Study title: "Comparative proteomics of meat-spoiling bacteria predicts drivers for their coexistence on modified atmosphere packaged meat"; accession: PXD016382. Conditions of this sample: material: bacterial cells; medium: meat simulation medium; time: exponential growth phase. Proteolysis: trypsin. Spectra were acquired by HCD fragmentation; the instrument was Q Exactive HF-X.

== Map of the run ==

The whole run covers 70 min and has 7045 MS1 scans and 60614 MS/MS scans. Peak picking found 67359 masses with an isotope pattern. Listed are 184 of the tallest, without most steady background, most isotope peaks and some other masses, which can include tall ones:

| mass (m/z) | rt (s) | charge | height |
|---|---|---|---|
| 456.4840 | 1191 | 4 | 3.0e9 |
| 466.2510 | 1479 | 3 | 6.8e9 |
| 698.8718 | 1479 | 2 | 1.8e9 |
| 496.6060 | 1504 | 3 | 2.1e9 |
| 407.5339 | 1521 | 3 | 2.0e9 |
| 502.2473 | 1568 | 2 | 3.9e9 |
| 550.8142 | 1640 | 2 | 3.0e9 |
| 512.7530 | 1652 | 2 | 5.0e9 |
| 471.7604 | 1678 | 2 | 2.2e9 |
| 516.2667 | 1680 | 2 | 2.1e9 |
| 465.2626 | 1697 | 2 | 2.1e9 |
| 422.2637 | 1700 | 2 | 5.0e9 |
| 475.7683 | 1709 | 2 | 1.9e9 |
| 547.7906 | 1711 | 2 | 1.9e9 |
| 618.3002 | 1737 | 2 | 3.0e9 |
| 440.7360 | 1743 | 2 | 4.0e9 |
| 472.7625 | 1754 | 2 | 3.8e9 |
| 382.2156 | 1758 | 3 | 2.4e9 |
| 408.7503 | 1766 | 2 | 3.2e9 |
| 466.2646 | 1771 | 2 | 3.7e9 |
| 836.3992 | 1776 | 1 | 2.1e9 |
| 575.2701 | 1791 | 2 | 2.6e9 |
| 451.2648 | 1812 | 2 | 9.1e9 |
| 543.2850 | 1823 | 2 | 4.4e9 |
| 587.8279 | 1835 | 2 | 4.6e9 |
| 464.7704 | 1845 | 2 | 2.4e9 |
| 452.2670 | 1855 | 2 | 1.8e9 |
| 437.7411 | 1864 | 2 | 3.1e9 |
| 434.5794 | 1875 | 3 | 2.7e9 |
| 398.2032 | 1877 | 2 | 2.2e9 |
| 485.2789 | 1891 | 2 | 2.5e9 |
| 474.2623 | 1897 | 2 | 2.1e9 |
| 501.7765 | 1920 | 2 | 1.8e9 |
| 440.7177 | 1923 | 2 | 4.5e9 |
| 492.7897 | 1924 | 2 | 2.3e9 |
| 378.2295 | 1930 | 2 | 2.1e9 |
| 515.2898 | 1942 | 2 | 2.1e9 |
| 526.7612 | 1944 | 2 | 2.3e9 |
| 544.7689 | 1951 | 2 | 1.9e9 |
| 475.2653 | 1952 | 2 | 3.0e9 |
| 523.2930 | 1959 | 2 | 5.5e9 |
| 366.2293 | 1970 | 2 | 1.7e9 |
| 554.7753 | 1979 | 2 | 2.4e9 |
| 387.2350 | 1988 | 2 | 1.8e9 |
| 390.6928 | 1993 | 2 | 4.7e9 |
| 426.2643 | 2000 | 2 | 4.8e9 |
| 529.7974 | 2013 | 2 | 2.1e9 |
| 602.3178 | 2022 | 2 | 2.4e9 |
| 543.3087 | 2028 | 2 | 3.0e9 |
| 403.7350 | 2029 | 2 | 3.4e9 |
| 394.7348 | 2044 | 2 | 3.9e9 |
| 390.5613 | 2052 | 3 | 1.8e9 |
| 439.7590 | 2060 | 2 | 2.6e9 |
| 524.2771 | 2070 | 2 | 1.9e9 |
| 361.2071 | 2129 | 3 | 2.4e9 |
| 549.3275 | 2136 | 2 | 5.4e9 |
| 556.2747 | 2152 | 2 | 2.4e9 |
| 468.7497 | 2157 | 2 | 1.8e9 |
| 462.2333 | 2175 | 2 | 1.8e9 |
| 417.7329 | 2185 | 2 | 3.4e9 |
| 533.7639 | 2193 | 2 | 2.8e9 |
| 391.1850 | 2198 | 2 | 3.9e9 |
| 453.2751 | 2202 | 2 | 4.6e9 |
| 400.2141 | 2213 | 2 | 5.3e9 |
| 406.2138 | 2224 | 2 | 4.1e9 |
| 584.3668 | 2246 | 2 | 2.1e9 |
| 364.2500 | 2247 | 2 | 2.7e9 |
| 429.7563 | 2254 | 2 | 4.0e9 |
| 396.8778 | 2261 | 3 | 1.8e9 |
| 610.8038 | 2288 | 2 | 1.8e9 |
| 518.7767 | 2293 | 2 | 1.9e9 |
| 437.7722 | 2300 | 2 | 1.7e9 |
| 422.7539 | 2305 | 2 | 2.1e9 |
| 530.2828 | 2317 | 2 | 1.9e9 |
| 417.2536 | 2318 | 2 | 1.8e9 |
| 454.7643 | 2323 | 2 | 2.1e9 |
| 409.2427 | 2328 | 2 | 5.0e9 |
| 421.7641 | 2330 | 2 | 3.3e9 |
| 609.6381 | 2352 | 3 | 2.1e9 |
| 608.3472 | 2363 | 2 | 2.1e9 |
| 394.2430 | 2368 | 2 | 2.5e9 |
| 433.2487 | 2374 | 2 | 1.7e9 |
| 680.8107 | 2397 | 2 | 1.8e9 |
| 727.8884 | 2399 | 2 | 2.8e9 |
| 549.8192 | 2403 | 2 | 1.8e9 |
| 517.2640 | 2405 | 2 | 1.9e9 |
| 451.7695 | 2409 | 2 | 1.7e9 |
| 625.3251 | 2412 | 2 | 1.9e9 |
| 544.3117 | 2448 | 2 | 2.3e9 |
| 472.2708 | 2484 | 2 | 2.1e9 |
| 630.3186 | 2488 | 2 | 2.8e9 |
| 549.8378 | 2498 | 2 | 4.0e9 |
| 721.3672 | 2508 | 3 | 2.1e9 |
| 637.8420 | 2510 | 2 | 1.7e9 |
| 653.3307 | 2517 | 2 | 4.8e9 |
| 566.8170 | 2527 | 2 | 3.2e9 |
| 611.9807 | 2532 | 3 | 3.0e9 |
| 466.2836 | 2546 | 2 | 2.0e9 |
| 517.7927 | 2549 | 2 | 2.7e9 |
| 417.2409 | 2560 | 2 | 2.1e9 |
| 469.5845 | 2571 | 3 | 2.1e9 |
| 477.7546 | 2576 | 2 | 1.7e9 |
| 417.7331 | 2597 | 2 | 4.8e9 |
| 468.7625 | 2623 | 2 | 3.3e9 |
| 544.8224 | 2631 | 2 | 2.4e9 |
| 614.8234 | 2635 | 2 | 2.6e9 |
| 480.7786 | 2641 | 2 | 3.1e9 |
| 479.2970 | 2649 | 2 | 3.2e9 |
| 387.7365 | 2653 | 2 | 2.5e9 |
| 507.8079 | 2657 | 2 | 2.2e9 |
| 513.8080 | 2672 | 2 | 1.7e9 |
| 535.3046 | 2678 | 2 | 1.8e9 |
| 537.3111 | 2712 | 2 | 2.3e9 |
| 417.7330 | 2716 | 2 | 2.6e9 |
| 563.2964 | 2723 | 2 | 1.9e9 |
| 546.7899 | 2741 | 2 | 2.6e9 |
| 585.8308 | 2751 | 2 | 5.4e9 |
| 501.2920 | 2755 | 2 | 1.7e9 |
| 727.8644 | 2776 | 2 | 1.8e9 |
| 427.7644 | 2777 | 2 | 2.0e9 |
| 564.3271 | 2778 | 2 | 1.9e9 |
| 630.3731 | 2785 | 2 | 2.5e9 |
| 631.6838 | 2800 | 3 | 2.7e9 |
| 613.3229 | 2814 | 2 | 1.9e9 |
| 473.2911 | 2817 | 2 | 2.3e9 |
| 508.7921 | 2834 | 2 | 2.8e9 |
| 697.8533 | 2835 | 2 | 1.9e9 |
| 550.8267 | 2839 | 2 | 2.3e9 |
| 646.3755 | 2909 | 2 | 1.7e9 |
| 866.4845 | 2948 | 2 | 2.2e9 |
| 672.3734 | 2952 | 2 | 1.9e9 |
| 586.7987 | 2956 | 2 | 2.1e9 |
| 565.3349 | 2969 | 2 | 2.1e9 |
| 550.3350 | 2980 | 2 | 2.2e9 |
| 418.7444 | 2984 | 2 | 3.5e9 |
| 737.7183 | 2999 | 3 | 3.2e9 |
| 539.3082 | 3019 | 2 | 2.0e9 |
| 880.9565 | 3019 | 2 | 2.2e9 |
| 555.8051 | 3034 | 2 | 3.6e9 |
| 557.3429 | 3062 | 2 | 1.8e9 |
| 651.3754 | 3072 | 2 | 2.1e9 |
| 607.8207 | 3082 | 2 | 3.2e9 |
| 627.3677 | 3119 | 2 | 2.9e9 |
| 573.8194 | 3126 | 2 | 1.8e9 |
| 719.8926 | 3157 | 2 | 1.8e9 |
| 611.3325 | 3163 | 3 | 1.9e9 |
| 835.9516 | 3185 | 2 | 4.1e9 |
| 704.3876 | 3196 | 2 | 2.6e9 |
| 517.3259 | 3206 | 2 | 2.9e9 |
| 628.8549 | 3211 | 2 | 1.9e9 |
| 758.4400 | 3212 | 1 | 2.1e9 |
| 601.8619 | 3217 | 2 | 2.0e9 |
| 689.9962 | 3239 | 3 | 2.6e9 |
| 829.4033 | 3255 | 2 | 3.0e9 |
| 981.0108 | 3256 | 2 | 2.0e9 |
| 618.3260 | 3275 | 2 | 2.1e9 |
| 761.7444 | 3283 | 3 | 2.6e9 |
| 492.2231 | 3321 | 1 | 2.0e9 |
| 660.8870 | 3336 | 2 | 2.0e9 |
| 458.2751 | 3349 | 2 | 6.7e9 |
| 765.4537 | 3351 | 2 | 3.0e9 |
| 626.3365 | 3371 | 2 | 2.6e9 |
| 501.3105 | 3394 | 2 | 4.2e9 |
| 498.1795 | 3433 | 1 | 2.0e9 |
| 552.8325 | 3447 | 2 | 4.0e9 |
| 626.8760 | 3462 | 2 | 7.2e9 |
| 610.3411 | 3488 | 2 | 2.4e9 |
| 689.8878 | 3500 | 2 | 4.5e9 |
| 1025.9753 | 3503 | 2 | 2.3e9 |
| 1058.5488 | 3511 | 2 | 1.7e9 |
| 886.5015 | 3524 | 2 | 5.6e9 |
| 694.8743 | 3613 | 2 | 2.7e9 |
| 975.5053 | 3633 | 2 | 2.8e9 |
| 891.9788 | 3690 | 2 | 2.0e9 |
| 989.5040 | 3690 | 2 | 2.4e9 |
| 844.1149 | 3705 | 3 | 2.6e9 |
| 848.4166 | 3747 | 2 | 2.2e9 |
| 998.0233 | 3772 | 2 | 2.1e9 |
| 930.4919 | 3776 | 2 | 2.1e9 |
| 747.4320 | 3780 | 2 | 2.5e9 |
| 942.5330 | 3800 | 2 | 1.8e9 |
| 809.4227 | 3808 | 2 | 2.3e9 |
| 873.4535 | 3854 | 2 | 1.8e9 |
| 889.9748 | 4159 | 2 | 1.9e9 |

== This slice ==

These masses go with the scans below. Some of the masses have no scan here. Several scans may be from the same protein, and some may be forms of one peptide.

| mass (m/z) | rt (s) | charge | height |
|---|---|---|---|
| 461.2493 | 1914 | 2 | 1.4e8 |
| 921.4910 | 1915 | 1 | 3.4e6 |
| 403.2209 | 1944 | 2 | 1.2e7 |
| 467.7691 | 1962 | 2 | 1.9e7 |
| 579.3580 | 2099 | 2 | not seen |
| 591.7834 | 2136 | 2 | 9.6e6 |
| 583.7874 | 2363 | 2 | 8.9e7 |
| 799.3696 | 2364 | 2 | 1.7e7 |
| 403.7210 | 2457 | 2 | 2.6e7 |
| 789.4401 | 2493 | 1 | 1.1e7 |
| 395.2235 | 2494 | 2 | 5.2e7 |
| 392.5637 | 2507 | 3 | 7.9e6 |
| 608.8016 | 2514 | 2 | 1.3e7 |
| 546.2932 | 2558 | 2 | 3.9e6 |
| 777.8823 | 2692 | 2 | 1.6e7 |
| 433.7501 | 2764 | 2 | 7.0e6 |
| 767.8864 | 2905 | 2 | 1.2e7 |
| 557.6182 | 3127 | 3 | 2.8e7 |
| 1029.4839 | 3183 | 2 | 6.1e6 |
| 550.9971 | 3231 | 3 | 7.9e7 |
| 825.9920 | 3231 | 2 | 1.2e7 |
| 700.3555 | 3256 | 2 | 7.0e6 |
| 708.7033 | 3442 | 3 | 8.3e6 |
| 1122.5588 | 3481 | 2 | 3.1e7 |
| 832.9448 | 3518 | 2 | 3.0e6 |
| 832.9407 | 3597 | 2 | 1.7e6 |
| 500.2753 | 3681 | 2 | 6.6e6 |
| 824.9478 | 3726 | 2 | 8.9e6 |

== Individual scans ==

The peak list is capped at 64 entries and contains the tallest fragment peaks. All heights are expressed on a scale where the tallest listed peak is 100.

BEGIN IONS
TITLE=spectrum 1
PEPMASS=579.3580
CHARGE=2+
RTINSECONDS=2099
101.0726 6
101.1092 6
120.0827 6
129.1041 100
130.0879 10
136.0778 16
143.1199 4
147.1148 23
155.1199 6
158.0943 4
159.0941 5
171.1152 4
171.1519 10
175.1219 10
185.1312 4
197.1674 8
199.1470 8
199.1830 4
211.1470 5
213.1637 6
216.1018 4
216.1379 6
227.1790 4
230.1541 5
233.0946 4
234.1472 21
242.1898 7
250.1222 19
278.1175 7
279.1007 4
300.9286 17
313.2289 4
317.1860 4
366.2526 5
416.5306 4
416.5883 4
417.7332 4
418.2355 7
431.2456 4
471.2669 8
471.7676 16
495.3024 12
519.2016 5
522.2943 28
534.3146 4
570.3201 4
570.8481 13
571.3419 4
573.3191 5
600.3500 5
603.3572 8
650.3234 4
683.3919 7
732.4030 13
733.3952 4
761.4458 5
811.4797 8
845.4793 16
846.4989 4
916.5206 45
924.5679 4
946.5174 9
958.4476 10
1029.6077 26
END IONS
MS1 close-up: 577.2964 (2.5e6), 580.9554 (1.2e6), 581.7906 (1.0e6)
Ion assignments: {"147.1148": "y(1)", "234.1472": "y(2)", "603.3572": "y(5)", "732.4030": "y(6)", "845.4793": "y(7)", "916.5206": "y(8)", "1029.6077": "y(9)", "242.1898": "b(2)", "313.2289": "b(3)", "811.4797": "b(7)", "924.5679": "b(8)", "129.1041": "y(1)-H2O", "130.0879": "y(1)-NH3", "216.1379": "y(2)-H2O", "101.1092": "a(1)", "570.8481": "prec-NH3++", "101.0726": "Q immonium"}
Match: KLALEQQISK (confidence 99%)

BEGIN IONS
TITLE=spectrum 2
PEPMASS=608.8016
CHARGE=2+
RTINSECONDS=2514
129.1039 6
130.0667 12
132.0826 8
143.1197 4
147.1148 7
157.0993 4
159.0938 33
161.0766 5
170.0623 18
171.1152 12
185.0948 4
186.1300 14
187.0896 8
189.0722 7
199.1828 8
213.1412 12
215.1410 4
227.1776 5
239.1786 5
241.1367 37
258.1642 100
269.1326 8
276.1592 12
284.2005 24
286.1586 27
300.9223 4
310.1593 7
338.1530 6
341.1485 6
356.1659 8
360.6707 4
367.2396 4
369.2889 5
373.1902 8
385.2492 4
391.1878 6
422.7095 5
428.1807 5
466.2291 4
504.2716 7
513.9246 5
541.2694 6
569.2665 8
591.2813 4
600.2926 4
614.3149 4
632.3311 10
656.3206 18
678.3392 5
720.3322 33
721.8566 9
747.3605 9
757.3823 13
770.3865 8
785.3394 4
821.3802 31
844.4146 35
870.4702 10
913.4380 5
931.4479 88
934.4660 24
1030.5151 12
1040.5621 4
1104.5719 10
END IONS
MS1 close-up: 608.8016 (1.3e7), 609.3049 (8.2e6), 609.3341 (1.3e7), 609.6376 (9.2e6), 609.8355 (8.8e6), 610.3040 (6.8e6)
Ion assignments: {"147.1148": "y(1)", "276.1592": "y(2)", "391.1878": "y(3)", "504.2716": "y(4)", "632.3311": "y(5)", "747.3605": "y(6)", "844.4146": "y(7)", "422.7095": "y(7)++", "931.4479": "y(8)", "466.2291": "y(8)++", "1030.5151": "y(9)", "286.1586": "b(2)", "373.1902": "b(3)", "129.1039": "y(1)-H2O", "614.3149": "y(5)-H2O", "913.4380": "y(8)-H2O", "258.1642": "a(2)", "600.2926": "prec-NH3++", "157.0993": "internal SP-CO", "185.0948": "internal SP", "341.1485": "internal PDQ", "428.1807": "internal SPDQ", "569.2665": "internal PDQLD", "159.0938": "W immonium"}
Match: WVSPDQLDEK (confidence 99%)

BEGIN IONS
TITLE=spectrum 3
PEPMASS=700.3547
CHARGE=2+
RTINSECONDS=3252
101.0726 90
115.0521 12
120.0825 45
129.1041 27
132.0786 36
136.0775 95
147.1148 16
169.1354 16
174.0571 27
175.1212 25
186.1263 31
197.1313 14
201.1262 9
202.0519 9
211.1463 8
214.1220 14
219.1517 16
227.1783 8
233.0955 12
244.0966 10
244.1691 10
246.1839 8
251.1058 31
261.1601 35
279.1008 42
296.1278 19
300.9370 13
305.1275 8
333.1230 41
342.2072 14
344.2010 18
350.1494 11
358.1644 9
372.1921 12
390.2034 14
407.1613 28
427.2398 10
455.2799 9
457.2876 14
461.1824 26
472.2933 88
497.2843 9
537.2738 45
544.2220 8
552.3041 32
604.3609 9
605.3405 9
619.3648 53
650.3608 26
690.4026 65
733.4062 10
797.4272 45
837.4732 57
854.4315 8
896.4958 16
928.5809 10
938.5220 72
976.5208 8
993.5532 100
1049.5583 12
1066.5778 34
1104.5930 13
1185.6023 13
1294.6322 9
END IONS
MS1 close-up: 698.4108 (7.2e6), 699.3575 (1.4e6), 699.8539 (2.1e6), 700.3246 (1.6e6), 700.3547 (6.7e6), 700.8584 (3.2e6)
Ion assignments: {"147.1148": "y(1)", "261.1601": "y(2)", "390.2034": "y(3)", "537.2738": "y(4)", "650.3608": "y(5)", "797.4272": "y(6)", "896.4958": "y(7)", "993.5532": "y(8)", "497.2843": "y(8)++", "279.1008": "b(2)", "407.1613": "b(3)", "129.1041": "y(1)-H2O", "372.1921": "y(3)-H2O", "976.5208": "y(8)-NH3", "1104.5930": "y(9)-NH3", "552.3041": "y(9)-H2O++", "251.1058": "a(2)", "344.2010": "internal PVF", "457.2876": "internal PVFL", "604.3609": "internal PVFLF", "733.4062": "internal PVFLFE", "101.0726": "Q immonium", "120.0825": "F immonium", "136.0775": "Y immonium"}
Match: YDQPVFLFENK (confidence 99%)

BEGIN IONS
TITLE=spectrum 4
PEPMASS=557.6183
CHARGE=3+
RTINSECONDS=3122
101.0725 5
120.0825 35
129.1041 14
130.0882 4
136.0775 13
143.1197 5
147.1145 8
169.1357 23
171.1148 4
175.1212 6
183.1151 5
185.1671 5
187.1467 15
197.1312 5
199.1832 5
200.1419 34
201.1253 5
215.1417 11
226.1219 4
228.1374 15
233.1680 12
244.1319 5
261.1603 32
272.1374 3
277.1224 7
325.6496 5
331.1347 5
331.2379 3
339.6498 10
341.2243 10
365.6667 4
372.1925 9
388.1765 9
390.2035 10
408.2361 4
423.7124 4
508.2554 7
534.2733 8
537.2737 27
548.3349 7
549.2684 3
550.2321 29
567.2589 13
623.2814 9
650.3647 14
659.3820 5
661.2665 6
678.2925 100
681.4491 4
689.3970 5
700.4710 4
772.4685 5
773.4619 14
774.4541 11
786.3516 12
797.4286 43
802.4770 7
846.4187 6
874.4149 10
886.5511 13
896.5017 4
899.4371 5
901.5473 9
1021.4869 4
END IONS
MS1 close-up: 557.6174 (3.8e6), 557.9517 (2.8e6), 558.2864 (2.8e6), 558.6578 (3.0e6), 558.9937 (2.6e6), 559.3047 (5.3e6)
Against scan 3, the neutral mass is about 271.14 Da heavier. Shared peaks include that scan's y(1), y(2), y(3), y(4), y(5), y(6) and y(7). Shifted by that mass: scan 3's b(2) to 550.2321 (b(4) here), b(3) to 678.2925 (b(5) here).
Ion assignments: {"147.1145": "y(1)", "261.1603": "y(2)", "390.2035": "y(3)", "537.2737": "y(4)", "650.3647": "y(5)", "797.4286": "y(6)", "896.5017": "y(7)", "272.1374": "b(2)", "550.2321": "b(4)", "678.2925": "b(5)", "339.6498": "b(5)++", "388.1765": "b(6)++", "874.4149": "b(7)", "1021.4869": "b(8)", "129.1041": "y(1)-H2O", "130.0882": "y(1)-NH3", "244.1319": "y(2)-NH3", "372.1925": "y(3)-H2O", "661.2665": "b(5)-NH3", "331.1347": "b(5)-NH3++", "846.4187": "a(7)", "169.1357": "internal PV-CO", "197.1312": "internal PV", "226.1219": "internal QP", "277.1224": "internal FE", "408.2361": "internal FLF", "101.0725": "Q immonium", "120.0825": "F immonium", "136.0775": "Y immonium"}
Match: DRYDQPVFLFENK (confidence 99%)

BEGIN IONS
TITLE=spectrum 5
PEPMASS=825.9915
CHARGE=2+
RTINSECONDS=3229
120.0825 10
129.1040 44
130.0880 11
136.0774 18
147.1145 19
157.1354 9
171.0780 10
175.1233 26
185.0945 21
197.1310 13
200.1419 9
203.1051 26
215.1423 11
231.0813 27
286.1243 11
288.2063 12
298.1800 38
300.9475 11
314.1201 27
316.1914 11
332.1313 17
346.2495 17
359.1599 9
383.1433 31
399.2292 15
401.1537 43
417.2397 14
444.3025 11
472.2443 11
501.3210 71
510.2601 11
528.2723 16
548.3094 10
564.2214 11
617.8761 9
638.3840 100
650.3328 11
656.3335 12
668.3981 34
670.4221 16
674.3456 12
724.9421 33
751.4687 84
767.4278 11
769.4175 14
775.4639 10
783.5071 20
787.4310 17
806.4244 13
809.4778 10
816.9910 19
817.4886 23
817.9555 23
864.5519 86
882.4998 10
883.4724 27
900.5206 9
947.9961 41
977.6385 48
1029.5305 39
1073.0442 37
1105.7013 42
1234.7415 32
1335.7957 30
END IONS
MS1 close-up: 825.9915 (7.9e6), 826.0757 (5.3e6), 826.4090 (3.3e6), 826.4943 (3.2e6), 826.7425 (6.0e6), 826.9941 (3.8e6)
Ion assignments: {"175.1233": "y(1)", "288.2063": "y(2)", "444.3025": "y(4)", "501.3210": "y(5)", "638.3840": "y(6)", "751.4687": "y(7)", "864.5519": "y(8)", "977.6385": "y(9)", "1105.7013": "y(10)", "1234.7415": "y(11)", "617.8761": "y(11)++", "1335.7957": "y(12)", "668.3981": "y(12)++", "724.9421": "y(13)++", "775.4639": "y(14)++", "203.1051": "b(2)", "316.1914": "b(3)", "417.2397": "b(4)", "674.3456": "b(6)", "787.4310": "b(7)", "900.5206": "b(8)", "185.0945": "b(2)-H2O", "298.1800": "b(3)-H2O", "399.2292": "b(4)-H2O", "528.2723": "b(5)-H2O", "656.3335": "b(6)-H2O", "769.4175": "b(7)-H2O", "882.4998": "b(8)-H2O", "816.9910": "prec-H2O++", "197.1310": "internal TL-H2O", "215.1423": "internal TL", "359.1599": "internal TEQ", "472.2443": "internal LTEQ", "817.4886": "prec-H2O++ M+1"}
Match: TTLTEQLLLHGGVIR (confidence 99%)

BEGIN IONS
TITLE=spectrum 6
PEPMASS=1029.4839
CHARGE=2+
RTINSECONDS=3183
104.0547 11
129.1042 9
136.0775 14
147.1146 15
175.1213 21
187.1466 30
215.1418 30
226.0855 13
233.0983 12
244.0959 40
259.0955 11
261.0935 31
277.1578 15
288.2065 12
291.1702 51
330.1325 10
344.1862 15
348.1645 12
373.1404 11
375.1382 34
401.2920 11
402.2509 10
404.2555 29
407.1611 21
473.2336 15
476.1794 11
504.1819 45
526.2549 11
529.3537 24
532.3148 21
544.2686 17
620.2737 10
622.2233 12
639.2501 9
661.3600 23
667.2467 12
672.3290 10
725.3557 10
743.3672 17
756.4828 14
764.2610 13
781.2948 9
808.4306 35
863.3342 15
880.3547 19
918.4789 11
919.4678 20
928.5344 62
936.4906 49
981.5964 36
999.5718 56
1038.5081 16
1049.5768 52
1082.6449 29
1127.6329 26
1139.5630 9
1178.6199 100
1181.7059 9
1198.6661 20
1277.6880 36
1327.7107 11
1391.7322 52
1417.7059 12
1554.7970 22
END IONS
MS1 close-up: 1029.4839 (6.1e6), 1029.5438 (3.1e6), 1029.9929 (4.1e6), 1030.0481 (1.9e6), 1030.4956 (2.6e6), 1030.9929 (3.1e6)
Ion assignments: {"147.1146": "y(1)", "291.1702": "y(3)", "404.2555": "y(4)", "532.3148": "y(5)", "661.3600": "y(6)", "808.4306": "y(7)", "936.4906": "y(8)", "1049.5768": "y(9)", "1178.6199": "y(10)", "1277.6880": "y(11)", "1391.7322": "y(12)", "1554.7970": "y(13)", "261.0935": "b(2)", "375.1382": "b(3)", "504.1819": "b(4)", "667.2467": "b(5)", "781.2948": "b(6)", "880.3547": "b(7)", "129.1042": "y(1)-H2O", "918.4789": "y(8)-H2O", "919.4678": "y(8)-NH3", "764.2610": "b(6)-NH3", "863.3342": "b(7)-NH3", "233.0983": "a(2)", "639.2501": "a(5)", "226.0855": "internal EN-H2O", "244.0959": "internal EN", "373.1404": "internal ENE", "407.1611": "internal NEY", "104.0547": "M immonium", "136.0775": "Y immonium"}
Match: MENEYNVEIQFEQIGSK (confidence 90%)

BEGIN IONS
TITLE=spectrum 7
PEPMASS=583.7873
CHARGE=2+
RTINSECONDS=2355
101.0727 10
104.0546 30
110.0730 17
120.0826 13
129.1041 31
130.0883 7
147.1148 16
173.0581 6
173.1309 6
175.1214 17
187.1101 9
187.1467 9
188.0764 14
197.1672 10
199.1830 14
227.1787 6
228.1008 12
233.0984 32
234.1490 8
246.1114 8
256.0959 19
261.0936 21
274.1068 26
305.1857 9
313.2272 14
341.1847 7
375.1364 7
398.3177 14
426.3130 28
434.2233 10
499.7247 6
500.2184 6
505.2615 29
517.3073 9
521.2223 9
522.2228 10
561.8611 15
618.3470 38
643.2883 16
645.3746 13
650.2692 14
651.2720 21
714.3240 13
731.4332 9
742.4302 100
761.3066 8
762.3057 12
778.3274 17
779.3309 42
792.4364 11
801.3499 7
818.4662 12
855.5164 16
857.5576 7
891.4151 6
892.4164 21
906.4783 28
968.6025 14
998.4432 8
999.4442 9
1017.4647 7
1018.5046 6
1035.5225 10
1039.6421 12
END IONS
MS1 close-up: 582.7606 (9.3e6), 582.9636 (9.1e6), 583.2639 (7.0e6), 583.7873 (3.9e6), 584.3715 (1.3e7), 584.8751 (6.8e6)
Ion assignments: {"147.1148": "y(1)", "517.3073": "y(4)", "792.4364": "y(6)", "906.4783": "y(7)", "1035.5225": "y(8)", "261.0936": "b(2)", "375.1364": "b(3)", "650.2692": "b(5)", "129.1041": "y(1)-H2O", "130.0883": "y(1)-NH3", "1018.5046": "y(8)-NH3", "761.3066": "b(6)-H2O", "233.0984": "a(2)", "101.0727": "Q immonium", "104.0546": "M immonium", "120.0826": "F immonium"}
Match: MENFQEQLK (confidence 99%)
Likely interfering peptide: RNQEDASQSILAMQR/3 at m/z 582.96, with y(1) 175.1214, y(3) 434.2233, y(4) 505.2615, y(5) 618.3470, b(5) 643.2883, b(6) 714.3240, y(6) 731.4332, y(7) 818.4662

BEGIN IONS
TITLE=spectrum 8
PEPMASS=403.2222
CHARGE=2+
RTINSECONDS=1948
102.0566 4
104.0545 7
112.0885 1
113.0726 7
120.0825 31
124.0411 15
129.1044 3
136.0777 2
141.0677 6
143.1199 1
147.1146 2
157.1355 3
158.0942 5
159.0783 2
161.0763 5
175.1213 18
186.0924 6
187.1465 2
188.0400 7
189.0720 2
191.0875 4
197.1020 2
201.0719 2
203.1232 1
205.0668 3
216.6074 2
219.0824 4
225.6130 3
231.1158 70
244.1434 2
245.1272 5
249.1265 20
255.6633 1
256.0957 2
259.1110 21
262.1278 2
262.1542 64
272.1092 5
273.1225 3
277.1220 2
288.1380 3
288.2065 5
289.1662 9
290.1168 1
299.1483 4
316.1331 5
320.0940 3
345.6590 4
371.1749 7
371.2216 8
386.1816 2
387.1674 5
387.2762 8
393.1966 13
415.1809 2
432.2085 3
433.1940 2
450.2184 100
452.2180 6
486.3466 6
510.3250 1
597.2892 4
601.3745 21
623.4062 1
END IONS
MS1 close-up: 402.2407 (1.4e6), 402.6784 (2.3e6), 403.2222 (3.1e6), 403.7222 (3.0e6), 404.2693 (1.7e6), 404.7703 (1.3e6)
Ion assignments: {"175.1213": "y(1)", "288.2065": "y(2)", "387.2762": "y(3)", "486.3466": "y(4)", "601.3745": "y(5)", "205.0668": "b(2)", "320.0940": "b(3)", "158.0942": "y(1)-NH3", "141.0677": "b(2)-CH4SO", "256.0957": "b(3)-CH4SO", "371.2216": "prec-CH4SO++", "104.0545": "M immonium", "112.0885": "R-NH3 immonium"}
Match: GM(ox)DVVLR (confidence 90%)

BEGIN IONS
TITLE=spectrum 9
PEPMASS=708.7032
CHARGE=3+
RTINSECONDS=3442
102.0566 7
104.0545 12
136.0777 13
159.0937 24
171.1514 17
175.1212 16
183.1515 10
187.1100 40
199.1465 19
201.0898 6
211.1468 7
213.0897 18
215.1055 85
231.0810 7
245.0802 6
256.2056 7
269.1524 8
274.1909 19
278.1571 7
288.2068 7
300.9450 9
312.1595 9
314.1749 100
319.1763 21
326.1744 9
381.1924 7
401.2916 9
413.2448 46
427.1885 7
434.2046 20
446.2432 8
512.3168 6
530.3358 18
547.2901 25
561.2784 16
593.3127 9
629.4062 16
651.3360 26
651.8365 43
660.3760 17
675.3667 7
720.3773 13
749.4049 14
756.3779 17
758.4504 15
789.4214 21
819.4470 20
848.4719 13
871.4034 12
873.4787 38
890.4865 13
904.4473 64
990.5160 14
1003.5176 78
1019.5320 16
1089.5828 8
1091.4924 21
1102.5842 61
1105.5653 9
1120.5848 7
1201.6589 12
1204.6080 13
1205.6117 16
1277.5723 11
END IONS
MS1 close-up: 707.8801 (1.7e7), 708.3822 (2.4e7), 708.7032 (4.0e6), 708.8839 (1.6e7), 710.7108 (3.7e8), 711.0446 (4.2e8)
Ion assignments: {"175.1212": "y(1)", "288.2068": "y(2)", "401.2916": "y(3)", "530.3358": "y(4)", "629.4062": "y(5)", "758.4504": "y(6)", "873.4787": "y(7)", "1105.5653": "y(9)", "651.3360": "y(17)+++", "381.1924": "b(4)", "720.3773": "b(7)", "819.4470": "b(8)", "890.4865": "b(9)", "1019.5320": "b(10)", "1120.5848": "b(11)", "102.0566": "E immonium", "104.0545": "M immonium"}
Match: ATAHPEIVAETMDEVELLR (confidence 99%)
Likely interfering peptide: EHLLQQVWGYDYFGDVR/3 at m/z 709.02, with y(2) 274.1909, y(4) 446.2432, y(5) 593.3127, b(6) 749.4049, y(6) 756.3779, b(7) 848.4719, y(7) 871.4034, y(9) 1091.4924, y(10) 1277.5723

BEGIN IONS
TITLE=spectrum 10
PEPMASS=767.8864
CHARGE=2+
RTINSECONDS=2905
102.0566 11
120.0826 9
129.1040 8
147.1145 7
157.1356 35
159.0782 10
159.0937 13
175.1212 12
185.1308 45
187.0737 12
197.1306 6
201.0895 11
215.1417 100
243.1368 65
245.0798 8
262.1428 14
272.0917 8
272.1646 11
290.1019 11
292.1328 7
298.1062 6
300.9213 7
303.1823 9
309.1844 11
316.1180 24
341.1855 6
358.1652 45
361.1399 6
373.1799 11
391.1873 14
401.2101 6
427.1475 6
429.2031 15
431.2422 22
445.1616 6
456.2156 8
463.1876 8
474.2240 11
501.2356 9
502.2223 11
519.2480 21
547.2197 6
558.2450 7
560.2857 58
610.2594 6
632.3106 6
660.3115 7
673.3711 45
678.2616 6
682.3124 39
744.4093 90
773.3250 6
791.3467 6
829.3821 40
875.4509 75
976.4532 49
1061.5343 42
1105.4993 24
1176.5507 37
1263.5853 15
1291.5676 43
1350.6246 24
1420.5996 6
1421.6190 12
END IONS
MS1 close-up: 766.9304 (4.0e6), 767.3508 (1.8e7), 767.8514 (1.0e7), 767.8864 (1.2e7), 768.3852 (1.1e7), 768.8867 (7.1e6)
Ion assignments: {"175.1212": "y(1)", "303.1823": "y(2)", "431.2422": "y(3)", "560.2857": "y(4)", "673.3711": "y(5)", "744.4093": "y(6)", "875.4509": "y(7)", "1061.5343": "y(8)", "1176.5507": "y(9)", "1263.5853": "y(10)", "1350.6246": "y(11)", "185.1308": "b(2)", "272.1646": "b(3)", "474.2240": "b(5)", "660.3115": "b(6)", "791.3467": "b(7)", "341.1855": "b(4)-H2O", "456.2156": "b(5)-H2O", "157.1356": "a(2)", "632.3106": "a(6)", "159.0782": "internal AS", "272.0917": "internal SSD-H2O", "290.1019": "internal SSD", "361.1399": "internal ASSD", "102.0566": "E immonium", "159.0937": "W immonium"}
Match: LASSDWMAIEQQR (confidence 90%)
Likely interfering peptide: LEDAEFFYQEDK/2 at m/z 767.35, with y(1) 147.1145, b(2) 243.1368, y(2) 262.1428, b(3) 358.1652, y(3) 391.1873, b(4) 429.2031, y(4) 519.2480, b(5) 558.2450, y(5) 682.3124, y(6) 829.3821, y(7) 976.4532, y(8) 1105.4993, y(10) 1291.5676, y(11) 1420.5996

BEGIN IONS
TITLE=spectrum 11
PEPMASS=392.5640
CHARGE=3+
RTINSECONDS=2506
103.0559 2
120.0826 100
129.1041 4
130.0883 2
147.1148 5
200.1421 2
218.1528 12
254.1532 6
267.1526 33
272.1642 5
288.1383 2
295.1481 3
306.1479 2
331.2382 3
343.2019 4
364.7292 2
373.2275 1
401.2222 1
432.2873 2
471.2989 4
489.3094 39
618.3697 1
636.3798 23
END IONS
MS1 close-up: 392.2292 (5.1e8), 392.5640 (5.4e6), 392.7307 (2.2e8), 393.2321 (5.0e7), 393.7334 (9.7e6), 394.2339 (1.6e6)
Ion assignments: nothing assigned
Match: no peptide assigned

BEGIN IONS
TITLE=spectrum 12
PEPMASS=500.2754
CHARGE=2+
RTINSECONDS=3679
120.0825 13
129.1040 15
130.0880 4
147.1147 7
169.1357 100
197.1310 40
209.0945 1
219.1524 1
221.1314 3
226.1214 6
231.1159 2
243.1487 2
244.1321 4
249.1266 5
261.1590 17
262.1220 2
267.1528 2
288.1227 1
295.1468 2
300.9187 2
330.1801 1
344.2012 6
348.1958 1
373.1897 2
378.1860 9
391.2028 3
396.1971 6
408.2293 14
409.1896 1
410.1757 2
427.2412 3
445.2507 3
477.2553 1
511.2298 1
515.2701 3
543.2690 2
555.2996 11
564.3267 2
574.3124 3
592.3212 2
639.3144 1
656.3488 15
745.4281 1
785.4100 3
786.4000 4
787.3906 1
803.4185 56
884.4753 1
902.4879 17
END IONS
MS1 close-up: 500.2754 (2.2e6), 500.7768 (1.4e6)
Ion assignments: {"147.1147": "y(1)", "261.1590": "y(2)", "408.2293": "y(3)", "555.2996": "y(4)", "656.3488": "y(5)", "803.4185": "y(6)", "902.4879": "y(7)", "197.1310": "b(2)", "344.2012": "b(3)", "445.2507": "b(4)", "592.3212": "b(5)", "129.1040": "y(1)-H2O", "130.0880": "y(1)-NH3", "243.1487": "y(2)-H2O", "244.1321": "y(2)-NH3", "391.2028": "y(3)-NH3", "785.4100": "y(6)-H2O", "884.4753": "y(7)-H2O", "427.2412": "b(4)-H2O", "574.3124": "b(5)-H2O", "169.1357": "a(2)", "564.3267": "a(5)", "221.1314": "internal FT-CO", "231.1159": "internal FT-H2O", "249.1266": "internal FT", "262.1220": "internal FN", "267.1528": "internal FF-CO", "295.1468": "internal FF", "348.1958": "internal VFT", "378.1860": "internal FTF-H2O", "396.1971": "internal FTF", "409.1896": "internal FFN", "543.2690": "internal FTFF", "120.0825": "F immonium"}
Match: PVFTFFNK (confidence 99%)

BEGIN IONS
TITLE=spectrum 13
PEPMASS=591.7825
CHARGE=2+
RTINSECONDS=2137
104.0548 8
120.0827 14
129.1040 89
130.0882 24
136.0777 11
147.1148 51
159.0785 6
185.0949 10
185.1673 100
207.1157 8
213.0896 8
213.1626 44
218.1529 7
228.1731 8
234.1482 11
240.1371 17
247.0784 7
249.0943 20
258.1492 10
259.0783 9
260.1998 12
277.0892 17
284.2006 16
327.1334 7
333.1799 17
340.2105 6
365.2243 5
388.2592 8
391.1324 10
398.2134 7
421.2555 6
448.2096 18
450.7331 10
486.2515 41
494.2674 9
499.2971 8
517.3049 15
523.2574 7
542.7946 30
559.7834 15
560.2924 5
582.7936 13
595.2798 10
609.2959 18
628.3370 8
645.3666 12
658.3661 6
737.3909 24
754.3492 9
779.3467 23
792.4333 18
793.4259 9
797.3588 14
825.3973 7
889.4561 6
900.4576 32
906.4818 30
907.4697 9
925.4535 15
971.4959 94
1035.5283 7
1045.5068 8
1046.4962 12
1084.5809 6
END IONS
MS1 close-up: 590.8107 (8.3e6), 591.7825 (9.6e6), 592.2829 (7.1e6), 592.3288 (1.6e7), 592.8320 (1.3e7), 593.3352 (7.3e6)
Against scan 7, the neutral mass is about 15.99 Da heavier. The peaks in common include that scan's y(1), y(4), y(6), y(7) and y(8). Shifted by that mass: that scan's b(2) to 277.0892, b(3) to 391.1324.
Ion assignments: {"147.1148": "y(1)", "260.1998": "y(2)", "388.2592": "y(3)", "517.3049": "y(4)", "645.3666": "y(5)", "792.4333": "y(6)", "906.4818": "y(7)", "1035.5283": "y(8)", "277.0892": "b(2)", "391.1324": "b(3)", "129.1040": "y(1)-H2O", "130.0882": "y(1)-NH3", "499.2971": "y(4)-H2O", "628.3370": "y(5)-NH3", "889.4561": "y(7)-NH3", "213.0896": "b(2)-CH4SO", "259.0783": "b(2)-H2O", "327.1334": "b(3)-CH4SO", "249.0943": "a(2)", "559.7834": "prec-CH4SO++", "104.0548": "M immonium", "120.0827": "F immonium"}
Match: M(ox)ENFQEQLK (confidence 99%)
Likely interfering peptide: VIAYKDEFAK/2 at m/z 592.33, with b(2) 213.1626, y(2) 218.1529, b(3) 284.2006, y(3) 365.2243, y(4) 494.2674, y(5) 609.2959, y(6) 737.3909, y(7) 900.4576, y(8) 971.4959, y(9) 1084.5809

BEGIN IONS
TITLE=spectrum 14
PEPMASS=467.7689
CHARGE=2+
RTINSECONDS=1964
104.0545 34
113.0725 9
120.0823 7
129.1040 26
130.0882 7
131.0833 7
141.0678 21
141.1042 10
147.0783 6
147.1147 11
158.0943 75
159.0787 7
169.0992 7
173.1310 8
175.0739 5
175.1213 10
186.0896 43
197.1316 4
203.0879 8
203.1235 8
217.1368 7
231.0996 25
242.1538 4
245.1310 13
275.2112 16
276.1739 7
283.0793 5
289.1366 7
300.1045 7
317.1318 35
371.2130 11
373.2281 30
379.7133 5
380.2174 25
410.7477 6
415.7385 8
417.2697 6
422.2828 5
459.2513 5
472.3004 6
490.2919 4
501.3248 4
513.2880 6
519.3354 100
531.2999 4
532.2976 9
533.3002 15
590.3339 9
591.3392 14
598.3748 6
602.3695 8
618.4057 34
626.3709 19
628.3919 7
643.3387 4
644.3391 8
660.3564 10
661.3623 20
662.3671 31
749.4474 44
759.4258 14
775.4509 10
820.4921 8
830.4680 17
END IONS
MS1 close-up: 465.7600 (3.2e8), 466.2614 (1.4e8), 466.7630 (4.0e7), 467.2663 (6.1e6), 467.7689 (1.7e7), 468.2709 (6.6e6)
Ion assignments: {"147.1147": "y(1)", "275.2112": "y(2)", "422.2828": "y(3)", "519.3354": "y(4)", "618.4057": "y(5)", "749.4474": "y(6)", "820.4921": "y(7)", "410.7477": "y(7)++", "186.0896": "b(2)", "317.1318": "b(3)", "129.1040": "y(1)-H2O", "130.0882": "y(1)-NH3", "501.3248": "y(4)-H2O", "300.1045": "b(3)-NH3", "158.0943": "a(2)", "289.1366": "a(3)", "459.2513": "prec-NH3++", "197.1316": "internal VP", "203.0879": "internal AM", "217.1368": "internal PF-CO", "245.1310": "internal PF", "276.1739": "internal FK", "373.2281": "internal PFK", "472.3004": "internal VPFK", "104.0545": "M immonium", "120.0823": "F immonium"}
Match: NAMVPFKK (confidence 99%)

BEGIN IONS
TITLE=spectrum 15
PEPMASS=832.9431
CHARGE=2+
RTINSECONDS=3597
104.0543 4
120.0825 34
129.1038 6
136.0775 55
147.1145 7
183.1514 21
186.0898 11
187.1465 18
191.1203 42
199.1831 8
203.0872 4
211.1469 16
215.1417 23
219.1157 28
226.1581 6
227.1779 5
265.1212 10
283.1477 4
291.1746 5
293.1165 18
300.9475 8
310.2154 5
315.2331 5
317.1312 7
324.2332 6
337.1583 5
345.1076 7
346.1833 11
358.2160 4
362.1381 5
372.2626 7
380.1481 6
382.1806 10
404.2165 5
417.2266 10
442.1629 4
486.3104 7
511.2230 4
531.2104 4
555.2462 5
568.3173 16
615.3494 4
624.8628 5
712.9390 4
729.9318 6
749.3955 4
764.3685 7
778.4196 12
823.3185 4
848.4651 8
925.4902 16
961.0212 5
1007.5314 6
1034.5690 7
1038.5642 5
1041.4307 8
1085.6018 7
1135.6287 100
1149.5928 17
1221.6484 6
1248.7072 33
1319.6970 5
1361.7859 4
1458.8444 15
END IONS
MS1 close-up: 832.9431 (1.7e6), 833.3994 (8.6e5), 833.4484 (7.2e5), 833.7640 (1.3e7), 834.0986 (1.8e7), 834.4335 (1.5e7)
Ion assignments: {"147.1145": "y(1)", "404.2165": "y(4)", "749.3955": "y(7)", "848.4651": "y(8)", "1034.5690": "y(10)", "1149.5928": "y(11)", "1319.6970": "y(13)", "215.1417": "b(2)", "346.1833": "b(3)", "129.1038": "y(1)-H2O", "1085.6018": "y(11)-CH4SO", "187.1465": "a(2)", "104.0543": "M immonium"}
Match: TLMAVDSVVM(ox)VVDAAK (confidence 90%)

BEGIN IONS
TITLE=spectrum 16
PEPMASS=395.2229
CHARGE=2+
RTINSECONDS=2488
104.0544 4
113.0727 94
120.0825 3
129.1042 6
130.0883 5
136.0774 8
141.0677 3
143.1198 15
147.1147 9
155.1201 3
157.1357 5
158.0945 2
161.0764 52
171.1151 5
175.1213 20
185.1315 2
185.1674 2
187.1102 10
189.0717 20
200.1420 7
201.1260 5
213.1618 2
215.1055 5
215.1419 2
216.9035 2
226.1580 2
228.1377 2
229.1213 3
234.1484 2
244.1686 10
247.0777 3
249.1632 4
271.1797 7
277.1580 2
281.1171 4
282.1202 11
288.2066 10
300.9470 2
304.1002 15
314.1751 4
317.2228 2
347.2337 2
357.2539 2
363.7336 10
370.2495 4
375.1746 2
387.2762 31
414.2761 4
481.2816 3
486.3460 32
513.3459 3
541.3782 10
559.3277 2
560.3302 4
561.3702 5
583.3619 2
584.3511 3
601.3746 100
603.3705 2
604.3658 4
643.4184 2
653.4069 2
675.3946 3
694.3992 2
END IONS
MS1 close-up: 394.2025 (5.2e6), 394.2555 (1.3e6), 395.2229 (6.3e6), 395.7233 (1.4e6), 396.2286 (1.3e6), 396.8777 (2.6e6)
Compared with scan 8, the neutral mass is about 16.00 Da lighter. Recurring here: that scan's y(1), y(2), y(3), y(4) and y(5). Shifted by that mass: scan 8's b(2) to 189.0717, b(3) to 304.1002.
Ion assignments: {"175.1213": "y(1)", "288.2066": "y(2)", "387.2762": "y(3)", "486.3460": "y(4)", "601.3746": "y(5)", "189.0717": "b(2)", "304.1002": "b(3)", "158.0945": "y(1)-NH3", "271.1797": "y(2)-NH3", "370.2495": "y(3)-NH3", "583.3619": "y(5)-H2O", "584.3511": "y(5)-NH3", "161.0764": "a(2)", "185.1674": "internal VL-CO", "187.1102": "internal DV-CO", "213.1618": "internal VL", "215.1055": "internal DV", "247.0777": "internal MD", "314.1751": "internal DVV", "104.0544": "M immonium"}
Match: GMDVVLR (confidence 99%)

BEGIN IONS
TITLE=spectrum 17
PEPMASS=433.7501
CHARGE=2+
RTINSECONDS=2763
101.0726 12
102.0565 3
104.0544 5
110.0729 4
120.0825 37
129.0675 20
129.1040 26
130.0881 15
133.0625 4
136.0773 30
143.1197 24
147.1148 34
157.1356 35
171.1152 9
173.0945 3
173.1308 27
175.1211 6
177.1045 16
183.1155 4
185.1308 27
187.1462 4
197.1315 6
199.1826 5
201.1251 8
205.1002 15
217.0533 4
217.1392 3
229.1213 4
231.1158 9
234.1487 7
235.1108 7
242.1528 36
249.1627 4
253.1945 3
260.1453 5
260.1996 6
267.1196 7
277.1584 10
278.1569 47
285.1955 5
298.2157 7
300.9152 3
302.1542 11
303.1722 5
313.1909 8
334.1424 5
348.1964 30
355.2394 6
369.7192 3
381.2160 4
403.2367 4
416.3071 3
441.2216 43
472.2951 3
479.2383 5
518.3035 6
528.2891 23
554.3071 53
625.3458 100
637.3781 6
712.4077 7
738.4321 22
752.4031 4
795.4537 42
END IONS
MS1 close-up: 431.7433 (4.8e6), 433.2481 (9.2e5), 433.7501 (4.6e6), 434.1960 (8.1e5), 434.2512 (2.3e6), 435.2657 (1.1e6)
Ion assignments: {"147.1148": "y(1)", "278.1569": "y(2)", "441.2216": "y(3)", "554.3071": "y(4)", "625.3458": "y(5)", "738.4321": "y(6)", "369.7192": "y(6)++", "795.4537": "y(7)", "129.0675": "b(2)", "242.1528": "b(3)", "313.1909": "b(4)", "129.1040": "y(1)-H2O", "130.0881": "y(1)-NH3", "260.1453": "y(2)-H2O", "101.0726": "a(2)", "285.1955": "a(4)", "143.1197": "internal GL-CO", "157.1356": "internal LA-CO", "171.1152": "internal GL", "185.1308": "internal LA", "249.1627": "internal LY-CO", "277.1584": "internal LY", "298.2157": "internal LAL", "348.1964": "internal ALY", "355.2394": "internal GLAL", "479.2383": "internal ALYM", "104.0544": "M immonium", "136.0773": "Y immonium"}
Match: AGLALYMK (confidence 99%)

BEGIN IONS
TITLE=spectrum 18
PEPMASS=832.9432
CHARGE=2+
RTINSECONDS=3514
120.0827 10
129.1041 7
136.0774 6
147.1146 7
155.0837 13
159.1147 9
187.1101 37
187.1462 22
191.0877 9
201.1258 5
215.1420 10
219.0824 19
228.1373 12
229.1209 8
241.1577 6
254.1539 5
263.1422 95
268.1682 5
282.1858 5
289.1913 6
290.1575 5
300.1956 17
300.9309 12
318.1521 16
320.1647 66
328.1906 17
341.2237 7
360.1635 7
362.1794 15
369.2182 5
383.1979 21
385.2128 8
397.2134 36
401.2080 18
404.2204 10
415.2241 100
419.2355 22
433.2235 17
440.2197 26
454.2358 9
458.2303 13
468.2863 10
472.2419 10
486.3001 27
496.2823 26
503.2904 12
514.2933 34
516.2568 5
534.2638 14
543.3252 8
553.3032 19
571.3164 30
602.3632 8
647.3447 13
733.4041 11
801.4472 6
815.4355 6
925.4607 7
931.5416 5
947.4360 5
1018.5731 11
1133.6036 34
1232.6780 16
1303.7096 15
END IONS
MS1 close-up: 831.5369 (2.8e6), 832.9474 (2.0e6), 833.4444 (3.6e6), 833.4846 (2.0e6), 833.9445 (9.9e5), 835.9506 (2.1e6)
Same precursor as scan 15. A modification may sit on another residue here, which would move the fragments between the two sites. Shared peaks include scan 15's b(2), y(1) and y(4).
Ion assignments: {"147.1146": "y(1)", "289.1913": "y(3)", "404.2204": "y(4)", "503.2904": "y(5)", "602.3632": "y(6)", "733.4041": "y(7)", "931.5416": "y(9)", "1018.5731": "y(10)", "1133.6036": "y(11)", "1232.6780": "y(12)", "1303.7096": "y(13)", "215.1420": "b(2)", "362.1794": "b(3)", "129.1041": "y(1)-H2O", "201.1258": "y(2)-NH3", "369.2182": "b(4)-CH4SO", "468.2863": "b(5)-CH4SO", "187.1462": "a(2)"}
Match: TLM(ox)AVDSVVMVVDAAK (confidence 99%)

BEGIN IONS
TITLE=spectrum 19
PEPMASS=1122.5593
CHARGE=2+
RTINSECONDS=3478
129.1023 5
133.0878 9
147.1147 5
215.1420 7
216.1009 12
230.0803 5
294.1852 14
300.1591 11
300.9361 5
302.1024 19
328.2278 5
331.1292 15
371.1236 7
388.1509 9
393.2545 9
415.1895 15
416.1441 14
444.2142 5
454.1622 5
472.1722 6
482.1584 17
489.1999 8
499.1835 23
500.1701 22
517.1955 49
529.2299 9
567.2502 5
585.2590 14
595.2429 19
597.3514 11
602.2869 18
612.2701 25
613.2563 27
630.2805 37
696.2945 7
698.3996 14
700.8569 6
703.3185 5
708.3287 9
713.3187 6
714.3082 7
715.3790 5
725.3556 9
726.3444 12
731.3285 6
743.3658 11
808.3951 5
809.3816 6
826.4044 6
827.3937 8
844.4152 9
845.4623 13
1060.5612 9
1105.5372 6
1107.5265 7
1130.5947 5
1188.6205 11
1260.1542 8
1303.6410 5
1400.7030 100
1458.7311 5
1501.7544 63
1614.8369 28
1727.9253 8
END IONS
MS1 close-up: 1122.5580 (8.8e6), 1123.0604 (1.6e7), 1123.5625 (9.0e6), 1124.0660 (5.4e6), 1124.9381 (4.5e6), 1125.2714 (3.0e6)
Ion assignments: {"147.1147": "y(1)", "294.1852": "y(2)", "393.2545": "y(3)", "597.3514": "y(5)", "698.3996": "y(6)", "845.4623": "y(7)", "1060.5612": "y(9)", "1188.6205": "y(10)", "1303.6410": "y(11)", "1400.7030": "y(12)", "700.8569": "y(12)++", "1501.7544": "y(13)", "1614.8369": "y(14)", "1727.9253": "y(15)", "216.1009": "b(2)", "331.1292": "b(3)", "388.1509": "b(4)", "517.1955": "b(5)", "630.2805": "b(6)", "743.3658": "b(7)", "844.4152": "b(8)", "129.1023": "y(1)-H2O", "371.1236": "b(4)-NH3", "499.1835": "b(5)-H2O", "500.1701": "b(5)-NH3", "612.2701": "b(6)-H2O", "613.2563": "b(6)-NH3", "725.3556": "b(7)-H2O", "726.3444": "b(7)-NH3", "826.4044": "b(8)-H2O", "827.3937": "b(8)-NH3", "489.1999": "a(5)", "602.2869": "a(6)", "215.1420": "internal IT", "230.0803": "internal ND", "300.1591": "internal GEI", "302.1024": "internal DGE", "328.2278": "internal IIT", "415.1895": "internal DGEI", "416.1441": "internal NDGE", "703.3185": "internal PDQSQF"}
Match: TNDGEIITPDQSQFTGFVFK (confidence 99%)

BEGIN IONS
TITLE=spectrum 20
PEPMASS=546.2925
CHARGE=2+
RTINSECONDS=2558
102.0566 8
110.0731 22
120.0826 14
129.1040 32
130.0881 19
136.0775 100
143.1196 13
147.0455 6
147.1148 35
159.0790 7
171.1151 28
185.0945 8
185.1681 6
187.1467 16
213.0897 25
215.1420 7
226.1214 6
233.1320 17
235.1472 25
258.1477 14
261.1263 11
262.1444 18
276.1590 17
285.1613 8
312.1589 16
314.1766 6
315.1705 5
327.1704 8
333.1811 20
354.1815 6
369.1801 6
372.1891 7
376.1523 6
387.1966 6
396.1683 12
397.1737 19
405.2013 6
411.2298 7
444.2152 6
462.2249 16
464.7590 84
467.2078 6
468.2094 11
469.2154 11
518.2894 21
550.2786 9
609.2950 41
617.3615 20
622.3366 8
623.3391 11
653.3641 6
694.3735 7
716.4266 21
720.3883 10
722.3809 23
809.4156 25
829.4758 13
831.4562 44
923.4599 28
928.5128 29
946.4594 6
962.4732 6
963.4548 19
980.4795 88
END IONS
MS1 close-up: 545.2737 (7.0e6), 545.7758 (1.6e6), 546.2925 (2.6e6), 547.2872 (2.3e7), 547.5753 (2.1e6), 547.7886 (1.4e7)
Ion assignments: {"147.1148": "y(1)", "276.1590": "y(2)", "405.2013": "y(3)", "518.2894": "y(4)", "617.3615": "y(5)", "716.4266": "y(6)", "831.4562": "y(7)", "928.5128": "y(8)", "464.7590": "y(8)++", "261.1263": "b(2)", "376.1523": "b(3)", "129.1040": "y(1)-H2O", "130.0881": "y(1)-NH3", "258.1477": "y(2)-H2O", "387.1966": "y(3)-H2O", "233.1320": "a(2)", "312.1589": "internal PDV", "314.1766": "internal DVV", "411.2298": "internal PDVV", "102.0566": "E immonium", "136.0775": "Y immonium"}
Match: YPDVVLEEK (confidence 99%)
Likely interfering peptide: IGNSLFEADK/2 at m/z 547.29, with b(2) 171.1151, y(2) 262.1444, b(3) 285.1613, y(3) 333.1811, y(4) 462.2249, y(5) 609.2950, y(6) 722.3809, y(7) 809.4156, y(8) 923.4599, y(9) 980.4795

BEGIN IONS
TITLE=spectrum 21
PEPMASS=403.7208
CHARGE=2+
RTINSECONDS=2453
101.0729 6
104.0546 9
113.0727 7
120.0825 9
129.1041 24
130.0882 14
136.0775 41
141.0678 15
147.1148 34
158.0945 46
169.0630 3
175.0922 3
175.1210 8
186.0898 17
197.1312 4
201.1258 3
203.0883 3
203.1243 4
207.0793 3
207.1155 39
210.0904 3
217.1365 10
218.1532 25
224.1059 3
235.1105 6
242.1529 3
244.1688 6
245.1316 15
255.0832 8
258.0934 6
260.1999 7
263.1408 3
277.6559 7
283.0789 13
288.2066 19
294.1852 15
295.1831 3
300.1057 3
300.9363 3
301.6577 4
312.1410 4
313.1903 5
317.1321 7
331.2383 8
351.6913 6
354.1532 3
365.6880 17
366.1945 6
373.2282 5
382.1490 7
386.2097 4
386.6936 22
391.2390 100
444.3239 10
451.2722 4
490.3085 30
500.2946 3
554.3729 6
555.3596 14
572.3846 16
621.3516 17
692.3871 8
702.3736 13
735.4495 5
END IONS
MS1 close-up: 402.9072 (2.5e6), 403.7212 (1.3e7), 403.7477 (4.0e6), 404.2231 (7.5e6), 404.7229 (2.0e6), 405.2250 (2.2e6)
Relative to scan 14, this peptide measures about 128.10 Da lighter. Shared peaks include that scan's b(2), b(3) and y(1). Moved by the same mass: that scan's y(3) to 294.1852 (y(2) here), y(4) to 391.2390 (y(3) here), y(5) to 490.3085 (y(4) here), y(6) to 621.3516 (y(5) here), y(7) to 692.3871 (y(6) here).
Ion assignments: {"147.1148": "y(1)", "294.1852": "y(2)", "391.2390": "y(3)", "490.3085": "y(4)", "621.3516": "y(5)", "692.3871": "y(6)", "186.0898": "b(2)", "317.1321": "b(3)", "129.1041": "y(1)-H2O", "130.0882": "y(1)-NH3", "373.2282": "y(3)-H2O", "169.0630": "b(2)-NH3", "300.1057": "b(3)-NH3", "158.0945": "a(2)", "175.0922": "internal AM-CO", "197.1312": "internal VP", "203.0883": "internal AM", "217.1365": "internal PF-CO", "245.1316": "internal PF", "104.0546": "M immonium", "120.0825": "F immonium"}
Match: NAMVPFK (confidence 99%)
Likely interfering peptide: AYQLALK/2 at m/z 403.75, with b(2) 235.1105, y(2) 260.1999, y(3) 331.2383, y(4) 444.3239, y(5) 572.3846, y(6) 735.4495

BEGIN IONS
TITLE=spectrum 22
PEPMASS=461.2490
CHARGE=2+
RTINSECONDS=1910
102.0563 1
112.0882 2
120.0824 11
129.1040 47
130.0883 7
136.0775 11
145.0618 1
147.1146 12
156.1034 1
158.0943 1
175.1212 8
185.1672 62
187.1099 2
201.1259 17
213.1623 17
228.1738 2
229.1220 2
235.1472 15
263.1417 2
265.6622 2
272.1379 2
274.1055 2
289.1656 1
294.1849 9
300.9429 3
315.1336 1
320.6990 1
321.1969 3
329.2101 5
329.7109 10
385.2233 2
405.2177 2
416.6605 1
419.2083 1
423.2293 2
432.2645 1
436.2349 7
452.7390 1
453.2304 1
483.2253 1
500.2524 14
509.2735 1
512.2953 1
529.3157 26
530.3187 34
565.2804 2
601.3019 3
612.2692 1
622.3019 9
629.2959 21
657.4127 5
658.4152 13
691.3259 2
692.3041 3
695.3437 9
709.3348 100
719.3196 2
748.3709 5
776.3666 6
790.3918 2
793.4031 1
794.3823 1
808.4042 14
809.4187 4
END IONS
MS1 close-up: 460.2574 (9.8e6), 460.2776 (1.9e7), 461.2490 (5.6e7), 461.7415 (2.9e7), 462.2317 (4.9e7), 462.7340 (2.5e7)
Ion assignments: {"175.1212": "y(1)", "289.1656": "y(2)", "436.2349": "y(3)", "565.2804": "y(4)", "622.3019": "y(5)", "709.3348": "y(6)", "808.4042": "y(7)", "213.1623": "b(2)", "158.0943": "y(1)-NH3", "272.1379": "y(2)-NH3", "419.2083": "y(3)-NH3", "691.3259": "y(6)-H2O", "692.3041": "y(6)-NH3", "790.3918": "y(7)-H2O", "185.1672": "a(2)", "452.7390": "prec-NH3++", "145.0618": "internal SG", "187.1099": "internal VS", "274.1055": "internal SGE", "102.0563": "E immonium", "112.0882": "R-NH3 immonium", "120.0824": "F immonium"}
Match: IVSGEFNR (confidence 99%)

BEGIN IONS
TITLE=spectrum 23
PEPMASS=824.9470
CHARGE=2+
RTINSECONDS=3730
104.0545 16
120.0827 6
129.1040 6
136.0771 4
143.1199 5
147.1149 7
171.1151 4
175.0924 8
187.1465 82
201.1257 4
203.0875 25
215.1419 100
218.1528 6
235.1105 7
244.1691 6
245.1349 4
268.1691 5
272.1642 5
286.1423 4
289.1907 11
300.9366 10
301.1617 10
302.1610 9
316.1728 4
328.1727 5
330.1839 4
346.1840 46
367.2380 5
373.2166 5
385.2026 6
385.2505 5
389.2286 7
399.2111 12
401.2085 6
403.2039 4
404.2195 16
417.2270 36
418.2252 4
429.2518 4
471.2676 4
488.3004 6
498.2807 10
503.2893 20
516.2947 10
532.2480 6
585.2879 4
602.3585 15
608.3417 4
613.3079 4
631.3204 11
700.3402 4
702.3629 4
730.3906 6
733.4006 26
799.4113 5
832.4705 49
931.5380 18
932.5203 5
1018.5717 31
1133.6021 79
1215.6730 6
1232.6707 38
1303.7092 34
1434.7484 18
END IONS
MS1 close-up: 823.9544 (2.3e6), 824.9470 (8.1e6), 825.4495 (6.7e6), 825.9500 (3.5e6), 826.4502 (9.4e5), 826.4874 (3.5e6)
Against scan 15, the neutral mass is about 15.99 Da lighter. The peaks in common include that scan's b(2), b(3), y(1) and y(4). Moved by the same mass: scan 15's y(7) to 733.4006, y(8) to 832.4705, y(10) to 1018.5717, y(11) to 1133.6021, y(13) to 1303.7092.
Ion assignments: {"147.1149": "y(1)", "218.1528": "y(2)", "289.1907": "y(3)", "404.2195": "y(4)", "503.2893": "y(5)", "602.3585": "y(6)", "733.4006": "y(7)", "832.4705": "y(8)", "931.5380": "y(9)", "1018.5717": "y(10)", "1133.6021": "y(11)", "1232.6707": "y(12)", "1303.7092": "y(13)", "1434.7484": "y(14)", "215.1419": "b(2)", "346.1840": "b(3)", "516.2947": "b(5)", "631.3204": "b(6)", "129.1040": "y(1)-H2O", "201.1257": "y(2)-NH3", "272.1642": "y(3)-NH3", "328.1727": "b(3)-H2O", "399.2111": "b(4)-H2O", "498.2807": "b(5)-H2O", "613.3079": "b(6)-H2O", "700.3402": "b(7)-H2O", "799.4113": "b(8)-H2O", "187.1465": "a(2)", "143.1199": "internal AV-CO", "171.1151": "internal AV", "175.0924": "internal MA-CO", "203.0875": "internal MA", "245.1349": "internal LM", "286.1423": "internal AVD", "316.1728": "internal LMA", "401.2085": "internal VDSV", "104.0545": "M immonium"}
Match: TLMAVDSVVMVVDAAK (confidence 99%)

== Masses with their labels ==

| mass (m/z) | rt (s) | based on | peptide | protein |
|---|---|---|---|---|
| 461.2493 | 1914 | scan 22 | IVSGEFNR | prfC |
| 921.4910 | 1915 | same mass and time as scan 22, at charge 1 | IVSGEFNR | prfC |
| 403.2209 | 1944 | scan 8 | GM(ox)DVVLR | prfC |
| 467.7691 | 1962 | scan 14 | NAMVPFKK | prfC |
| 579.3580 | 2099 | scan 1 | KLALEQQISK | Uncharacterized protein (A0A9Q3SVU7) |
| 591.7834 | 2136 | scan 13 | M(ox)ENFQEQLK | prfC |
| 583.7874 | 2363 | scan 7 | MENFQEQLK | prfC |
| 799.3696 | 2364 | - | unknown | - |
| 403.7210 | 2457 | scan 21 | NAMVPFK | prfC |
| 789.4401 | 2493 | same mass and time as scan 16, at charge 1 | GMDVVLR | prfC |
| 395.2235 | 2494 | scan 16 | GMDVVLR | prfC |
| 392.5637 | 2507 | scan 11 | unknown | - |
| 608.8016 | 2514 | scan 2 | WVSPDQLDEK | prfC |
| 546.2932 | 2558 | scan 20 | YPDVVLEEK | prfC |
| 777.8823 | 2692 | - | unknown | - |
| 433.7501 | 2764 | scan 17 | AGLALYMK | Uncharacterized protein (A0A9Q3SVU7) |
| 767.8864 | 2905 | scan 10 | LASSDWMAIEQQR | prfC |
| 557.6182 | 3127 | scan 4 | DRYDQPVFLFENK | prfC |
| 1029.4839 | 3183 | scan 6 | MENEYNVEIQFEQIGSK | prfC |
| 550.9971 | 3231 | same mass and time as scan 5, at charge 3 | TTLTEQLLLHGGVIR | prfC |
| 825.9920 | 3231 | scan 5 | TTLTEQLLLHGGVIR | prfC |
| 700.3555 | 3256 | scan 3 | YDQPVFLFENK | prfC |
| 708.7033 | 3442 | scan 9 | ATAHPEIVAETMDEVELLR | prfC |
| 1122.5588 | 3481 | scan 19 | TNDGEIITPDQSQFTGFVFK | prfC |
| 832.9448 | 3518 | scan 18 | TLM(ox)AVDSVVMVVDAAK | prfC |
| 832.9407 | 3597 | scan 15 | TLMAVDSVVM(ox)VVDAAK | prfC |
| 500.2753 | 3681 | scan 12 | PVFTFFNK | prfC |
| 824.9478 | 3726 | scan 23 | TLMAVDSVVMVVDAAK | prfC |

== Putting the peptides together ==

- Scans 1 and 17: 2 peptides of Uncharacterized protein (KIJ12_01100, A0A9Q3SVU7). These scans cover residues 54-71 of its 89 residues.
- Scans 2, 3, 4, 5, 6, 7, 8, 9, 10, 12, 13, 14, 15, 16, 18, 19, 20, 21, 22 and 23: 16 peptides of Peptide chain release factor 3 (prfC, A0A9Q3XU33). These scans cover residues 1-9, 25-39, 52-64, 100-115, 134-141, 186-212, 261-280, 298-312, 432-448, 452-461, 472-484 and 494-502 of its 503 residues.